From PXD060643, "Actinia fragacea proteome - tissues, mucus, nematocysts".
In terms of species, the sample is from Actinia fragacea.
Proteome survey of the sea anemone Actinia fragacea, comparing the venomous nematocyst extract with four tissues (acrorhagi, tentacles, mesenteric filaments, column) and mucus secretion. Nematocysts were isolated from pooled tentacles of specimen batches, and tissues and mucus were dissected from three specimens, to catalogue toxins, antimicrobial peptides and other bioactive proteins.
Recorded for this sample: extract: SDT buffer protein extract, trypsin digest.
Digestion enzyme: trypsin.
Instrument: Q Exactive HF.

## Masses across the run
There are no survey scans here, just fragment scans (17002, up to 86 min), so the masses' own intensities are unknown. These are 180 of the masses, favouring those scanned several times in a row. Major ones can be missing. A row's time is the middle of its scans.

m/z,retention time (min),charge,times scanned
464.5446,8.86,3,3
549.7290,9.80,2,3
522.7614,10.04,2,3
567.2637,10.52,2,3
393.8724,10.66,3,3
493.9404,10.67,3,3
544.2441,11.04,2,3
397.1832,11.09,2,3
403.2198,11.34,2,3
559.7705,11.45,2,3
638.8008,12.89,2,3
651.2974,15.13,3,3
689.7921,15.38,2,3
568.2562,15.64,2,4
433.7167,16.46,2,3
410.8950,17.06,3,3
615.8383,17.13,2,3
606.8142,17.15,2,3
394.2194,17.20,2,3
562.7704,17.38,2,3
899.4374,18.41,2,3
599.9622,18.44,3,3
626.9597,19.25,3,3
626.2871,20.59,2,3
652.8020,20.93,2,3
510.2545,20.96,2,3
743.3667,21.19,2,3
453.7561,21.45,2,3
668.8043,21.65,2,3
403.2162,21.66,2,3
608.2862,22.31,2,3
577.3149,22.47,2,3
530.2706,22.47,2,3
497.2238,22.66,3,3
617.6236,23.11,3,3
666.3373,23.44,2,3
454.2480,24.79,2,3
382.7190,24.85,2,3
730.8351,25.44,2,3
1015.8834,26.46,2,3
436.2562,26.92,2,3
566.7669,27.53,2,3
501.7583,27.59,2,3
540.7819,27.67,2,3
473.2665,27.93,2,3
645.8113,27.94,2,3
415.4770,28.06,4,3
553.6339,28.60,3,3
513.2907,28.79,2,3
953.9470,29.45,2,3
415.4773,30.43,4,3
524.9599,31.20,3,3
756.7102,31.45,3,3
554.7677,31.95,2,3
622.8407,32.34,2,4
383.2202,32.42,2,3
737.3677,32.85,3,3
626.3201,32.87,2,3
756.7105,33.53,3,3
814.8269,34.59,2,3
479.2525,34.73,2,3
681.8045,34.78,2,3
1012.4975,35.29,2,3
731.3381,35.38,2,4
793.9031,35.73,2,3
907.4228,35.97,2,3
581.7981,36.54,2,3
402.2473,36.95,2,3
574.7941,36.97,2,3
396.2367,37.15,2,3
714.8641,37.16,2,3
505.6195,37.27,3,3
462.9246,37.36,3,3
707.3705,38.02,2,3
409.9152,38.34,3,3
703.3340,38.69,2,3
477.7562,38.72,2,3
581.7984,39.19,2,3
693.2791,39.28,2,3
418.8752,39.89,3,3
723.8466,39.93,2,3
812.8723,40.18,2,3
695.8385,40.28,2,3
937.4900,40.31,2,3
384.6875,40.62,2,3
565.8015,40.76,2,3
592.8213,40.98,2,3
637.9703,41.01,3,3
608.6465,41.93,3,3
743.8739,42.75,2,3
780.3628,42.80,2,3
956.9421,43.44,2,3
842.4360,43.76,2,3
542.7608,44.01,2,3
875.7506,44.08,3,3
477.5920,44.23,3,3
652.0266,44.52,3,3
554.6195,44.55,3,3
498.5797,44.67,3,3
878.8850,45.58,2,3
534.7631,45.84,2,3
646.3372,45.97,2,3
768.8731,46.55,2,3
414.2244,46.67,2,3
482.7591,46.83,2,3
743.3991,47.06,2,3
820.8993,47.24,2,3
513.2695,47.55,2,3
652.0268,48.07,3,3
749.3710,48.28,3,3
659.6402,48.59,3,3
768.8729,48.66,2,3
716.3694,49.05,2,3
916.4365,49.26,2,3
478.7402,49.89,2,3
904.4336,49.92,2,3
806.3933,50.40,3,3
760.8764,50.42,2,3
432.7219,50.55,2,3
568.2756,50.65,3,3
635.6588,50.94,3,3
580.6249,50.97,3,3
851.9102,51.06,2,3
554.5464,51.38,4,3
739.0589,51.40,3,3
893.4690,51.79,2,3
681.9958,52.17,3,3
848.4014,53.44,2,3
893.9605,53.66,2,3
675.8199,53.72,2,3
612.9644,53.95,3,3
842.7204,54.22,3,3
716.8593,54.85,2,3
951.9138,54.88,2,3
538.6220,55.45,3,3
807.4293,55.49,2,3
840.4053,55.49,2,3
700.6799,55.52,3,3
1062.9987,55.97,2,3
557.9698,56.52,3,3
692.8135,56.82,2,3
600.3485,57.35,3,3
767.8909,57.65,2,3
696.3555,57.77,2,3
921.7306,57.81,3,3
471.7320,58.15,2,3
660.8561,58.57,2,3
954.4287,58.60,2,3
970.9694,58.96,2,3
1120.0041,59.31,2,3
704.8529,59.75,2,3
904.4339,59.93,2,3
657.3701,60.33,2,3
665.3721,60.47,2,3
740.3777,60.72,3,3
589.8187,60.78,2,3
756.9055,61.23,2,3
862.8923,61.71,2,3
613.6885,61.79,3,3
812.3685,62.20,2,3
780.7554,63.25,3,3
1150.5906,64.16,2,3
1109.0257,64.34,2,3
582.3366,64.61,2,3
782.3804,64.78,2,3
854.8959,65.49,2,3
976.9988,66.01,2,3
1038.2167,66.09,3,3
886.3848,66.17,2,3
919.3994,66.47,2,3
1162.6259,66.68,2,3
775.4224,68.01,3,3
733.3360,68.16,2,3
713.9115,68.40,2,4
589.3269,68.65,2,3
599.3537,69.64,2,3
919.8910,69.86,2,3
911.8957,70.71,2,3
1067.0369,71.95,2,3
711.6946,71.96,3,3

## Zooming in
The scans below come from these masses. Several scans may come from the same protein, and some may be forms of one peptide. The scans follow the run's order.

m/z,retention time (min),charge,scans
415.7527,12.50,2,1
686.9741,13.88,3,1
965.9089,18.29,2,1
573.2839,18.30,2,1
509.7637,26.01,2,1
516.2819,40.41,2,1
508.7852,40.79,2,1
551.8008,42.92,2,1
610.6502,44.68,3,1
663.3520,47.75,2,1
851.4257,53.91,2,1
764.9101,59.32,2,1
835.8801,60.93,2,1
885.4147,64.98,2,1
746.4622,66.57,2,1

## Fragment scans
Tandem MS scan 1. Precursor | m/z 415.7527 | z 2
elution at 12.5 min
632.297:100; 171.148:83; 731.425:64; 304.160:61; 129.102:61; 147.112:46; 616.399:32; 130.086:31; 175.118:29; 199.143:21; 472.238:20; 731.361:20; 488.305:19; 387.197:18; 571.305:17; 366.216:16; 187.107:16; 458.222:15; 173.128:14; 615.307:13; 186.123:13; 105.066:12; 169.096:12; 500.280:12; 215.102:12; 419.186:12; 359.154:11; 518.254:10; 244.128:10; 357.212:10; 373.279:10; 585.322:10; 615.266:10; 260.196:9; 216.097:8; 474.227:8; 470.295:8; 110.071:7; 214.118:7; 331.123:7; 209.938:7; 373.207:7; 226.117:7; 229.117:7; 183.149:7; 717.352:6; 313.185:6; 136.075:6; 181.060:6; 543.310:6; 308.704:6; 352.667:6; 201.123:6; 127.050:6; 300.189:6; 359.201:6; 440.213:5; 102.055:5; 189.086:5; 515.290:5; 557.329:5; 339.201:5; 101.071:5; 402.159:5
Peptide: VDKDIIK
Posterior probability: 0.99
Next best: none
Source protein: Alpha-adducin-like (LOC116296815, A0A6P8HWJ8, Actinia tenebrosa)
Ion assignments: y1-H2O 129.102, y1-NH3 130.086, y1 147.112, a2 187.107, b2 215.102, y2 260.196, y5-NH3^2+ 300.189, y5^2+ 308.704, y6-H2O^2+ 357.212, int DKD 359.154, y6^2+ 366.216, y3 373.279, b4-H2O 440.213, b4 458.222, y4-H2O 470.295, int DKDI 472.238, y4 488.305, a5 543.310, b5 571.305, y5 616.399, y6 731.425

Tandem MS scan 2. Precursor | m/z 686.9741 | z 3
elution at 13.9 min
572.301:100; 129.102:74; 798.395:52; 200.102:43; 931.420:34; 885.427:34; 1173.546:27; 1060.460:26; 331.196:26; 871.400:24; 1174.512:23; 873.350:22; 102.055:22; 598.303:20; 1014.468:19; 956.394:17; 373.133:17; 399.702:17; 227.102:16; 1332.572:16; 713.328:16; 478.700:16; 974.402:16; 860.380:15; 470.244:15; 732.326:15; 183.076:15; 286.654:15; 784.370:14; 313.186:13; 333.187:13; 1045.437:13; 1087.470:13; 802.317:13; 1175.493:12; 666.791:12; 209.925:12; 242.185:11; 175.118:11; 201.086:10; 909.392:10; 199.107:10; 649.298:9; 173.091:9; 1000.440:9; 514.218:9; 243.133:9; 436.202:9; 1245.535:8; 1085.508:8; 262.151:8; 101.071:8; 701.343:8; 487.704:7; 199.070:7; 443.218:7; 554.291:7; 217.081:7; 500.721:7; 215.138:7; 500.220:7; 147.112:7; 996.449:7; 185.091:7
Peptide: KEEDGEGGATAESPEPGSPSK
Posterior probability: 0.99
Next best: none
Source protein: Alpha-adducin-like (LOC116296815, A0A6P8HWJ8, Actinia tenebrosa)
Ion assignments: immonium E 102.055, y1-H2O 129.102, y1 147.112, int AT 173.091, int AE-H2O 183.076, b3-H2O^2+ 185.091, int ES-H2O 199.070, int PE-CO 199.107, int AE 201.086, int ES 217.081, int PE 227.102, y6^2+ 286.654, y3-H2O 313.186, y3 331.196, y8^2+ 399.702, y9^2+ 443.218, b10-H2O^2+ 478.700, b10^2+ 487.704, b11-H2O^2+ 514.218, y6-H2O 554.291, y6 572.301, y14-NH3^2+ 649.298, y7 701.343, y8 798.395, b8 802.317, b9 873.350, y9 885.427, b10-H2O 956.394, b10 974.402, y10 1014.468, b11 1045.437, y11 1085.508

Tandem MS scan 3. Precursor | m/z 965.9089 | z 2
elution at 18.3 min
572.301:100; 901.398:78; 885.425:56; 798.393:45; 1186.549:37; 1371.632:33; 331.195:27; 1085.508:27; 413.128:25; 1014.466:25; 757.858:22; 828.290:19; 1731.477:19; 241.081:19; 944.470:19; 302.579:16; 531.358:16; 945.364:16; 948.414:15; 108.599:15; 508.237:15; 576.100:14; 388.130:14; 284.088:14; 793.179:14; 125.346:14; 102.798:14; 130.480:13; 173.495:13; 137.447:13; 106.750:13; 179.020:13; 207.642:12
Compared with scan 2, the neutral mass is about 128.10 Da lighter. The peaks in common include scan 2's y3, y6, y8, y9, y10 and y11.
Peptide: EEDGEGGATAESPEPGSPSK
Posterior probability: 0.90
Next best: none
Source protein: Alpha-adducin-like (LOC116296815, A0A6P8HWJ8, Actinia tenebrosa)
Ion assignments: b2-H2O 241.081, y3 331.195, b4-H2O 413.128, y6 572.301, y8 798.393, b9-H2O 828.290, y9 885.425, y10 1014.466, y11 1085.508, y12 1186.549, y15 1371.632

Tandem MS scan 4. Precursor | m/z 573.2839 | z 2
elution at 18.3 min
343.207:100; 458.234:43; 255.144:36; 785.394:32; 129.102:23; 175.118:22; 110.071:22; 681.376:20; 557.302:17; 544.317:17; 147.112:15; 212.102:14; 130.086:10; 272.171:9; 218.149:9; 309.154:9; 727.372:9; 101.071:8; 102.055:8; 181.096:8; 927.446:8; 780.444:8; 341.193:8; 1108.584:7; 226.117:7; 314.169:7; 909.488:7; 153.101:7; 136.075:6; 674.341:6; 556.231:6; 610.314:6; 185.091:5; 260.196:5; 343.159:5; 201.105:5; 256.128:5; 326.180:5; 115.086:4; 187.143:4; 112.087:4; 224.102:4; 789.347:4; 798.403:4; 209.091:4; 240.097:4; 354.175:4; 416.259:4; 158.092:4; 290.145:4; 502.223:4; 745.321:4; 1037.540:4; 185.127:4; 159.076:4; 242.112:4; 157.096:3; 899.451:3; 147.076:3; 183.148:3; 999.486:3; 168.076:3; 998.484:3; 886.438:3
Peptide: unidentified

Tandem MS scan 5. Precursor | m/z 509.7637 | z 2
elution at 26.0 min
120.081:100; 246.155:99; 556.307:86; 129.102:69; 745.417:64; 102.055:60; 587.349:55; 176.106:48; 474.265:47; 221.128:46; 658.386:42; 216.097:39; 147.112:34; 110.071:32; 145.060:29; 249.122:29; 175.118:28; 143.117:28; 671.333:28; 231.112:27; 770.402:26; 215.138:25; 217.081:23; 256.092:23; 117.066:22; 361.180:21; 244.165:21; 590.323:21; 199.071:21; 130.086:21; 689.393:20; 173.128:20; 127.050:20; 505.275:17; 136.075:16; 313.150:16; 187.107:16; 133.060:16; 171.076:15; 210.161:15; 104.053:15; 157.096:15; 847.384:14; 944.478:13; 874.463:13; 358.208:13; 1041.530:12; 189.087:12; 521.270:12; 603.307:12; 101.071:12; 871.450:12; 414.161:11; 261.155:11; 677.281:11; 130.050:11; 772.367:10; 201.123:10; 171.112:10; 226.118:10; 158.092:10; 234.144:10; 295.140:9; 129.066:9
Peptide: GSESAILDAR
Posterior probability: 0.99
Next best: none
Source protein: Hemicentin-1-like (LOC116295559, A0A6P8I2Y8, Actinia tenebrosa)
Ion assignments: immonium E 102.055, a2 117.066, b2-H2O 127.050, b2 145.060, y1-NH3 158.092, y1 175.118, y2 246.155, b3-H2O 256.092, y3 361.180, b5-H2O 414.161, y4 474.265, y5 587.349, y6 658.386, y7 745.417, y8 874.463

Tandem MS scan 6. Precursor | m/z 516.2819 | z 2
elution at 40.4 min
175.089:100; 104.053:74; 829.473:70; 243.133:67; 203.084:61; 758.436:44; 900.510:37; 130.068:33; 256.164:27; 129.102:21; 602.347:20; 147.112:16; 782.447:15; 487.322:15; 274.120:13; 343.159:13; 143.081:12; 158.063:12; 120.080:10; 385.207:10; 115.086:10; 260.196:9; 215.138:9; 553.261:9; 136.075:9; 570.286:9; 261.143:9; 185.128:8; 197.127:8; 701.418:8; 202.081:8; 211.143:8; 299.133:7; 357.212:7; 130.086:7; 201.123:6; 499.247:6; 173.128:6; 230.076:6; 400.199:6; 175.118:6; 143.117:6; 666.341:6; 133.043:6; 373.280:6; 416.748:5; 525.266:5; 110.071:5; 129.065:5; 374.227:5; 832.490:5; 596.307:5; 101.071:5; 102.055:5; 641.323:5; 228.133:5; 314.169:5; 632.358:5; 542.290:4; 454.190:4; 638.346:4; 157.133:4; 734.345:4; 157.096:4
Peptide: MAAGVDNLLK
Posterior probability: 0.99
Next best: none
Source protein: Alpha-adducin-like (LOC116296815, A0A6P8HWJ8, Actinia tenebrosa)
Ion assignments: int AG-CO 101.071, immonium M 104.053, int AA-CO 115.086, int AG 129.065, y1-H2O 129.102, y1-NH3 130.086, int AA 143.081, y1 147.112, int GV 157.096, a2 175.089, int DN-CO 202.081, b2 203.084, int NL 228.133, int DN 230.076, y2 260.196, b3 274.120, int DNL 343.159, y3 373.280, y4 487.322, y5 602.347, y6 701.418, y7 758.436, y8 829.473, y9 900.510

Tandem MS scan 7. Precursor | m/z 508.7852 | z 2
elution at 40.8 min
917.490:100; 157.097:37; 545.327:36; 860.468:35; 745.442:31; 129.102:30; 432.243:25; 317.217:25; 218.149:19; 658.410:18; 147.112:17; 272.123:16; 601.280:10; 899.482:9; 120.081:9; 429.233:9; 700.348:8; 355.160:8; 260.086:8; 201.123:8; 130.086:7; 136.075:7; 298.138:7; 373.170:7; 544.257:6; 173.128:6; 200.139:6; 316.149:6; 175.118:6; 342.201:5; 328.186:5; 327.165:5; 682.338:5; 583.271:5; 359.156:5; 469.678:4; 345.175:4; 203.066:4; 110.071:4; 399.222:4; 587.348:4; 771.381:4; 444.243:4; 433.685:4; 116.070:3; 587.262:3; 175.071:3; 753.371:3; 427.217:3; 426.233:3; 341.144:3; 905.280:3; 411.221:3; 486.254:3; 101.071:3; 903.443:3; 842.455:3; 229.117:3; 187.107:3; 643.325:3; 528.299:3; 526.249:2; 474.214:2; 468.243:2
Peptide: VGDSLLDVAK
Posterior probability: 0.99
Next best: none
Source protein: Adrenodoxin-like (LOC116304537, A0A6P8IVI2, Actinia tenebrosa)
Ion assignments: a2 129.102, y1-NH3 130.086, y1 147.112, b2 157.097, int DS-CO 175.071, y2-H2O 200.139, y2-NH3 201.123, int DS 203.066, y2 218.149, int LD 229.117, int GDS 260.086, b3 272.123, int DSL-H2O 298.138, int DSL 316.149, y3 317.217, int LDV 328.186, b4-H2O 341.144, int LLD 342.201, b4 359.156, int GDSL 373.170, int LDVA 399.222, int DSLL 429.233, y4 432.243, y5-NH3 528.299, y5 545.327, y6 658.410, b7-H2O 682.338, b7 700.348, y7 745.442, y8-H2O 842.455, y8 860.468, y9-H2O 899.482, y9 917.490

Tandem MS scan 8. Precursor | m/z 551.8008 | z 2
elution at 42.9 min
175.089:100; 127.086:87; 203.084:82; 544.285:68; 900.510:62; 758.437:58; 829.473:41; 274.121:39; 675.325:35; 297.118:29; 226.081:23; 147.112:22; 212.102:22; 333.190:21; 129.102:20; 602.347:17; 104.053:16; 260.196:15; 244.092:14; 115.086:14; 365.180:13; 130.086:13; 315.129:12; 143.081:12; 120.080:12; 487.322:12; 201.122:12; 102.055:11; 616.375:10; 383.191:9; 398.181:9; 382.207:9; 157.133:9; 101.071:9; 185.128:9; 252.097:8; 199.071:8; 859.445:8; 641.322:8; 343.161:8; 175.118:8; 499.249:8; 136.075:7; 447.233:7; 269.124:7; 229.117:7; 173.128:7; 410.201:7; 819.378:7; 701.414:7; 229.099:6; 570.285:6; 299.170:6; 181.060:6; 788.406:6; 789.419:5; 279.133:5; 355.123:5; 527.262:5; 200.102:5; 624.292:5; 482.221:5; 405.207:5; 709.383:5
Relative to scan 6, the neutral mass is about 71.04 Da heavier. Recurring here: that scan's y1, y2, y4, y5, y6, y7, y8 and y9. Moved by the same mass: scan 6's b2 to 274.121 (b3 here).
Peptide: AMAAGVDNLLK
Posterior probability: 0.99
Next best: none
Source protein: Alpha-adducin-like (LOC116296815, A0A6P8HWJ8, Actinia tenebrosa)
Ion assignments: immonium M 104.053, int AA-CO 115.086, y1-H2O 129.102, y1-NH3 130.086, int AA 143.081, y1 147.112, a2 175.089, int AAG 200.102, b2 203.084, y2 260.196, b3 274.121, int AAGV 299.170, int DNL 343.161, y4 487.322, y5 602.347, y6 701.414, y7 758.437, y8 829.473, y9 900.510

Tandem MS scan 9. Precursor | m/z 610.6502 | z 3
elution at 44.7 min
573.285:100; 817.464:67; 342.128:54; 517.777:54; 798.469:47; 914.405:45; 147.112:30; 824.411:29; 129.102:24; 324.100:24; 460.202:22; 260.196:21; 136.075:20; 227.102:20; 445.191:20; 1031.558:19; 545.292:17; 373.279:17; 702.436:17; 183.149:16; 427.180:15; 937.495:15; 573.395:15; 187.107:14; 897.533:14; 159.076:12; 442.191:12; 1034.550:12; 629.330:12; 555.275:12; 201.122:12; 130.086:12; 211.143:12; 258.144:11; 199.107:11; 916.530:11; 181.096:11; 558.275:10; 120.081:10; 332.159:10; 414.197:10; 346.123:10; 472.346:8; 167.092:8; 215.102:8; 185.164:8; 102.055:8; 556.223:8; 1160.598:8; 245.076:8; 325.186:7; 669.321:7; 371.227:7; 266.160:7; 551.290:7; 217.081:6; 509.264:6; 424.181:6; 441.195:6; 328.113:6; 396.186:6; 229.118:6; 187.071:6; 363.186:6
Peptide: KESDIPEDVDETVIIK
Posterior probability: 0.99
Next best: none
Source protein: Alpha-adducin-like (LOC116296815, A0A6P8HWJ8, Actinia tenebrosa)
Ion assignments: immonium E 102.055, y1-H2O 129.102, y1-NH3 130.086, y1 147.112, int IP-CO 183.149, int DV-CO 187.107, int PE-CO 199.107, int TV 201.122, int IP 211.143, int DV 215.102, int ES 217.081, int PE 227.102, int DI 229.118, int ED 245.076, b2 258.144, y2 260.196, int DET-H2O 328.113, int PED 342.128, int DET 346.123, y3 373.279, int PEDV 441.195, b4-H2O 442.191, int ESDI 445.191, b4 460.202, y4 472.346, a5 545.292, b5-H2O 555.275, int PEDVD 556.223, b5 573.285, y5 573.395, y11^2+ 629.330, y6 702.436, y7 817.464, b8 914.405, y8 916.530, y9 1031.558, y10 1160.598
Further peaks fit a co-eluting peptide: DAPLNTFVTDK (2+), giving b2 187.071, y3 363.186, y7 824.411, y8 937.495, y9 1034.550

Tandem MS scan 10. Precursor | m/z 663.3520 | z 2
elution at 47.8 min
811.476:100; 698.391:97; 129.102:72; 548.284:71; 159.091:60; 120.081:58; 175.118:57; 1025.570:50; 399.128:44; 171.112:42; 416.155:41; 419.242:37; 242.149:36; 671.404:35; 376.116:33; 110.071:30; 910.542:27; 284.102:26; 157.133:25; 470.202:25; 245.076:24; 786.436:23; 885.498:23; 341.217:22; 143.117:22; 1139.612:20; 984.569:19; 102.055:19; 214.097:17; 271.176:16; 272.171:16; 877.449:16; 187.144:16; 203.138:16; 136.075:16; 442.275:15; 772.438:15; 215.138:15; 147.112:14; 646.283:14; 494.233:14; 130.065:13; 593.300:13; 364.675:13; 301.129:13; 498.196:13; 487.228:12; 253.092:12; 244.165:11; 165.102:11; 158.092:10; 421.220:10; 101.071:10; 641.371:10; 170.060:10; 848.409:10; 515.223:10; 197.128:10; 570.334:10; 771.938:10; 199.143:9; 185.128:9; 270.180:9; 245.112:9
Peptide: WNDVIGAQGLPR
Posterior probability: 0.99
Next best: none
Source protein: Hemicentin-1-like (LOC116295559, A0A6P8I2Y8, Actinia tenebrosa)
Ion assignments: immonium Q 101.071, y1-NH3 158.092, immonium W 159.091, y1 175.118, int IGA 242.149, int VIG 270.180, y2 272.171, b2-NH3 284.102, b2 301.129, int VIGA 341.217, b3-NH3 399.128, b3 416.155, y4 442.275, a4 487.228, b4-NH3 498.196, b4 515.223, y5 570.334, y6 641.371, y7 698.391, y8 811.476, y9 910.542, y10 1025.570, y11 1139.612

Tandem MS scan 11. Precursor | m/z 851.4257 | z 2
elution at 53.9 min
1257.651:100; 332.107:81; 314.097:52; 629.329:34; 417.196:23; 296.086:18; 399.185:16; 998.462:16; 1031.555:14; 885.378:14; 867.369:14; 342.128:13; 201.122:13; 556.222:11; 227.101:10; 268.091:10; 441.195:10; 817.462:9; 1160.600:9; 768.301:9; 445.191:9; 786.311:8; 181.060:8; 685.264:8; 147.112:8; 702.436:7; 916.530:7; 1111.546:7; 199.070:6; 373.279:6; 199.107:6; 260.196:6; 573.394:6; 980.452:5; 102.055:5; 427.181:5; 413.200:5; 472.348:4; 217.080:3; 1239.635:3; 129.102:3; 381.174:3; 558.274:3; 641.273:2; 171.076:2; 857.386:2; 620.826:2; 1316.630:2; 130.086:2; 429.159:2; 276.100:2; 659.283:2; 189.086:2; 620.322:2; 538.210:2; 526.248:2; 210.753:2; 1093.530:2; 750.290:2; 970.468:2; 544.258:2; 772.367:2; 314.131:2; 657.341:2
Against scan 9, the neutral mass is about 128.09 Da lighter. The peaks in common include that scan's y4, y5, y6, y7, y8, y9, y10 and y11^2+. Moved by the same mass: scan 9's b4 to 332.107 (b3 here), b5 to 445.191 (b4 here), b8 to 786.311 (b7 here).
Peptide: ESDIPEDVDETVIIK
Posterior probability: 0.99
Next best: none
Source protein: Alpha-adducin-like (LOC116296815, A0A6P8HWJ8, Actinia tenebrosa)
Ion assignments: a1 102.055, y1-H2O 129.102, y1-NH3 130.086, y1 147.112, a2 189.086, b2-H2O 199.070, int PE-CO 199.107, int TV 201.122, b2 217.080, int PE 227.101, y2 260.196, b3-H2O 314.097, b3 332.107, int PED 342.128, y3 373.279, int SDIP 413.200, a4 417.196, b4-H2O 427.181, int PEDV 441.195, b4 445.191, y4 472.348, int PEDVD 556.222, y5 573.394, y11-H2O^2+ 620.322, y11-H2O^2+ M+1 620.826, y11^2+ 629.329, int PEDVDE 685.264, y6 702.436, b7-H2O 768.301, b7 786.311, y7 817.462, a8 857.386, b8-H2O 867.369, b8 885.378, y8 916.530, y9 1031.555, y10 1160.600, y11-H2O 1239.635, y11 1257.651

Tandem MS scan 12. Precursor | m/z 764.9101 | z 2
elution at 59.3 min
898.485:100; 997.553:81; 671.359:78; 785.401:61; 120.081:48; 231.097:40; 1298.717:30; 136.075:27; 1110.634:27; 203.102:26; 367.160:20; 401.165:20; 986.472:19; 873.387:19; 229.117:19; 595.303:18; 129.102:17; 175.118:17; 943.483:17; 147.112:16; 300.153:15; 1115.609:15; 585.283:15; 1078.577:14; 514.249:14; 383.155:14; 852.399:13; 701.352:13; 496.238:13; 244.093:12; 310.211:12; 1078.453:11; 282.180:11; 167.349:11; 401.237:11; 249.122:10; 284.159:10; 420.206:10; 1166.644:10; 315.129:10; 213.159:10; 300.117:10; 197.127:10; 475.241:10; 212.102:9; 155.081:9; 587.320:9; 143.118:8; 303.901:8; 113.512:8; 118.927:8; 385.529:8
Peptide: TESTLVLNPVNWR
Posterior probability: 0.99
Next best: none
Source protein: Hemicentin-1-like (LOC116295559, A0A6P8I2Y8, Actinia tenebrosa)
Ion assignments: y1 175.118, int PV 197.127, a2 203.102, int NP 212.102, int LV 213.159, b2 231.097, b3-H2O 300.117, b4-H2O 401.165, int STLV 401.237, y3 475.241, b5-H2O 514.249, y5 671.359, y6 785.401, y7 898.485, y8 997.553, y9 1110.634, y11 1298.717

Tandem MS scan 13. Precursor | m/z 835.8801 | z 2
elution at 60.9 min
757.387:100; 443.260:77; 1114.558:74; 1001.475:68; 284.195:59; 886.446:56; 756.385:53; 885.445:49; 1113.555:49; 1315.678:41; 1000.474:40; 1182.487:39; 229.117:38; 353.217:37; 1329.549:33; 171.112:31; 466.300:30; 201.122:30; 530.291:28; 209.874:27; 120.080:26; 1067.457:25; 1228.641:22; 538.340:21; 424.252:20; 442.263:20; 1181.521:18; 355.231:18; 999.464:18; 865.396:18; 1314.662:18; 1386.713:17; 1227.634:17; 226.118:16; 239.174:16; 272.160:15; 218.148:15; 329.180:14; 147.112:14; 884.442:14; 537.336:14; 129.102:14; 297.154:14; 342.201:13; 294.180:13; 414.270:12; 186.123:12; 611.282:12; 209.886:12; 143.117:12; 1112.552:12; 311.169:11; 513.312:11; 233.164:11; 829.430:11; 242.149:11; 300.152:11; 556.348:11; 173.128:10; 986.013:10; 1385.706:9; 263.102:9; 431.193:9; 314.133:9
Peptide: IDIFDSDGNGEVDFK
Posterior probability: 0.99
Next best: none
Source protein: Calcineurin subunit B type 1 (LOC116295216, A0A6P8HR40, Actinia tenebrosa)
Ion assignments: immonium F 120.080, y1-H2O 129.102, y1 147.112, a2 201.122, b2 229.117, y2 294.180, b3 342.201, y8 865.396, y10 1067.457, y11 1182.487, y12 1329.549

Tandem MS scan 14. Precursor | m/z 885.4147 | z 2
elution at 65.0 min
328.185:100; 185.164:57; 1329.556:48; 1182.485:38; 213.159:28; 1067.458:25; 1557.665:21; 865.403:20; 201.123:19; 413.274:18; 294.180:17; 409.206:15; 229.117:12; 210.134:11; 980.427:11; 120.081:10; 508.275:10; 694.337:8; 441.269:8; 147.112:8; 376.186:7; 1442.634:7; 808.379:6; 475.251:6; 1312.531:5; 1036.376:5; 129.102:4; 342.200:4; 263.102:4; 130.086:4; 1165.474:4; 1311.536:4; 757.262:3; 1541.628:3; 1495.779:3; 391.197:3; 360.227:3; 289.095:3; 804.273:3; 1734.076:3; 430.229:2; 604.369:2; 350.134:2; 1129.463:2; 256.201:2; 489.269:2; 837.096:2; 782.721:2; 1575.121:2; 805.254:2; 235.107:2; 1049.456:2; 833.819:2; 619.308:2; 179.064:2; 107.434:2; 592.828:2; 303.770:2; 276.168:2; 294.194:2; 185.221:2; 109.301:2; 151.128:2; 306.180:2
Relative to scan 13, this peptide measures about 99.07 Da heavier. The peaks in common include that scan's y1, y2, y8, y10, y11 and y12. Shifted by that mass: scan 13's b2 to 328.185 (b3 here), b3 to 441.269 (b4 here).
Peptide: VIDIFDSDGNGEVDFK
Posterior probability: 0.99
Next best: none
Source protein: Calcineurin subunit B type 1 (LOC116295216, A0A6P8HR40, Actinia tenebrosa)
Ion assignments: immonium F 120.081, y1-H2O 129.102, y1-NH3 130.086, y1 147.112, a2 185.164, int ID-CO 201.123, b2 213.159, int ID 229.117, int FD-CO 235.107, int FD 263.102, y2-H2O 276.168, y2 294.180, b3 328.185, int IDI 342.200, int FDS 350.134, int DIF 376.186, y3-H2O 391.197, y3 409.206, a4 413.274, b4 441.269, int IDIF 489.269, y4 508.275, y5-H2O 619.308, y6 694.337, y7 808.379, y8 865.403, y9 980.427, y10-H2O 1049.456, y10 1067.458, y11 1182.485, y12-H2O 1311.536, y12-NH3 1312.531, y12 1329.556, y13 1442.634, y14 1557.665

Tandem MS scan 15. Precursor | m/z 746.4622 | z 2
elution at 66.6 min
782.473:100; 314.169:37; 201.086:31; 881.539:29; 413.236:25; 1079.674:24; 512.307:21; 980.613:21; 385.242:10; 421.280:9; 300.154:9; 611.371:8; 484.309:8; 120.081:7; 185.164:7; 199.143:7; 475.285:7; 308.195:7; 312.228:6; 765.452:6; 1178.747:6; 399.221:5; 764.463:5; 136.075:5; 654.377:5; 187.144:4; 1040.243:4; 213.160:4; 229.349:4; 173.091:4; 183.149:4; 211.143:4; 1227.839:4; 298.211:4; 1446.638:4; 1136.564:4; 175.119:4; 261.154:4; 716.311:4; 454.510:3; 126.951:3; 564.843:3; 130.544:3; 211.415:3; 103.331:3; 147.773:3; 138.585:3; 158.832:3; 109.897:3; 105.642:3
Peptide: AELVVVVPPIITNK
Posterior probability: 0.99
Next best: none
Source protein: Hemicentin-1-like (LOC116295559, A0A6P8I2Y8, Actinia tenebrosa)
Ion assignments: a2 173.091, int PI-CO 183.149, int LV-CO 185.164, int VV 199.143, b2 201.086, int PI 211.143, int LV 213.160, y2 261.154, int VVV 298.211, int PPI 308.195, int LVV 312.228, b3 314.169, a4 385.242, b4 413.236, int PPII 421.280, y4 475.285, a5 484.309, b5 512.307, b6 611.371, y7-H2O 764.463, y7-NH3 765.452, y7 782.473, y8 881.539, y9 980.613, y10 1079.674, y11 1178.747

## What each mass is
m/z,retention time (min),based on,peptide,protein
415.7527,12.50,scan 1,VDKDIIK,Alpha-adducin-like (A0A6P8HWJ8)
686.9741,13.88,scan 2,KEEDGEGGATAESPEPGSPSK,Alpha-adducin-like (A0A6P8HWJ8)
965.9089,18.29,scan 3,EEDGEGGATAESPEPGSPSK,Alpha-adducin-like (A0A6P8HWJ8)
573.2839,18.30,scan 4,unlabelled,-
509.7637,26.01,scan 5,GSESAILDAR,Hemicentin-1-like (A0A6P8I2Y8)
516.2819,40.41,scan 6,MAAGVDNLLK,Alpha-adducin-like (A0A6P8HWJ8)
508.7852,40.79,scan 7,VGDSLLDVAK,Adrenodoxin-like (A0A6P8IVI2)
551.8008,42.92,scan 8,AMAAGVDNLLK,Alpha-adducin-like (A0A6P8HWJ8)
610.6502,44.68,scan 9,KESDIPEDVDETVIIK,Alpha-adducin-like (A0A6P8HWJ8)
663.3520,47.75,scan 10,WNDVIGAQGLPR,Hemicentin-1-like (A0A6P8I2Y8)
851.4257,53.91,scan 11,ESDIPEDVDETVIIK,Alpha-adducin-like (A0A6P8HWJ8)
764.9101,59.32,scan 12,TESTLVLNPVNWR,Hemicentin-1-like (A0A6P8I2Y8)
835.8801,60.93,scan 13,IDIFDSDGNGEVDFK,Calcineurin subunit B type 1 (A0A6P8HR40)
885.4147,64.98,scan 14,VIDIFDSDGNGEVDFK,Calcineurin subunit B type 1 (A0A6P8HR40)
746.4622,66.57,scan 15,AELVVVVPPIITNK,Hemicentin-1-like (A0A6P8I2Y8)

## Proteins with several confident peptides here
- Scans 1, 2, 3, 6, 8, 9 and 11: 7 peptides of Alpha-adducin-like (LOC116296815, A0A6P8HWJ8, Actinia tenebrosa). These scans cover residues 304-314, 433-448, 455-461 and 576-596 of its 629 residues.
- Scans 5, 10, 12 and 15: 4 peptides of Hemicentin-1-like (LOC116295559, A0A6P8I2Y8, Actinia tenebrosa). These scans cover residues 132-145, 536-545, 1151-1163 and 1613-1624 of its 2152 residues.
- Scans 13 and 14: 2 peptides of Calcineurin subunit B type 1 (LOC116295216, A0A6P8HR40, Actinia tenebrosa). These scans cover residues 58-73 of its 170 residues.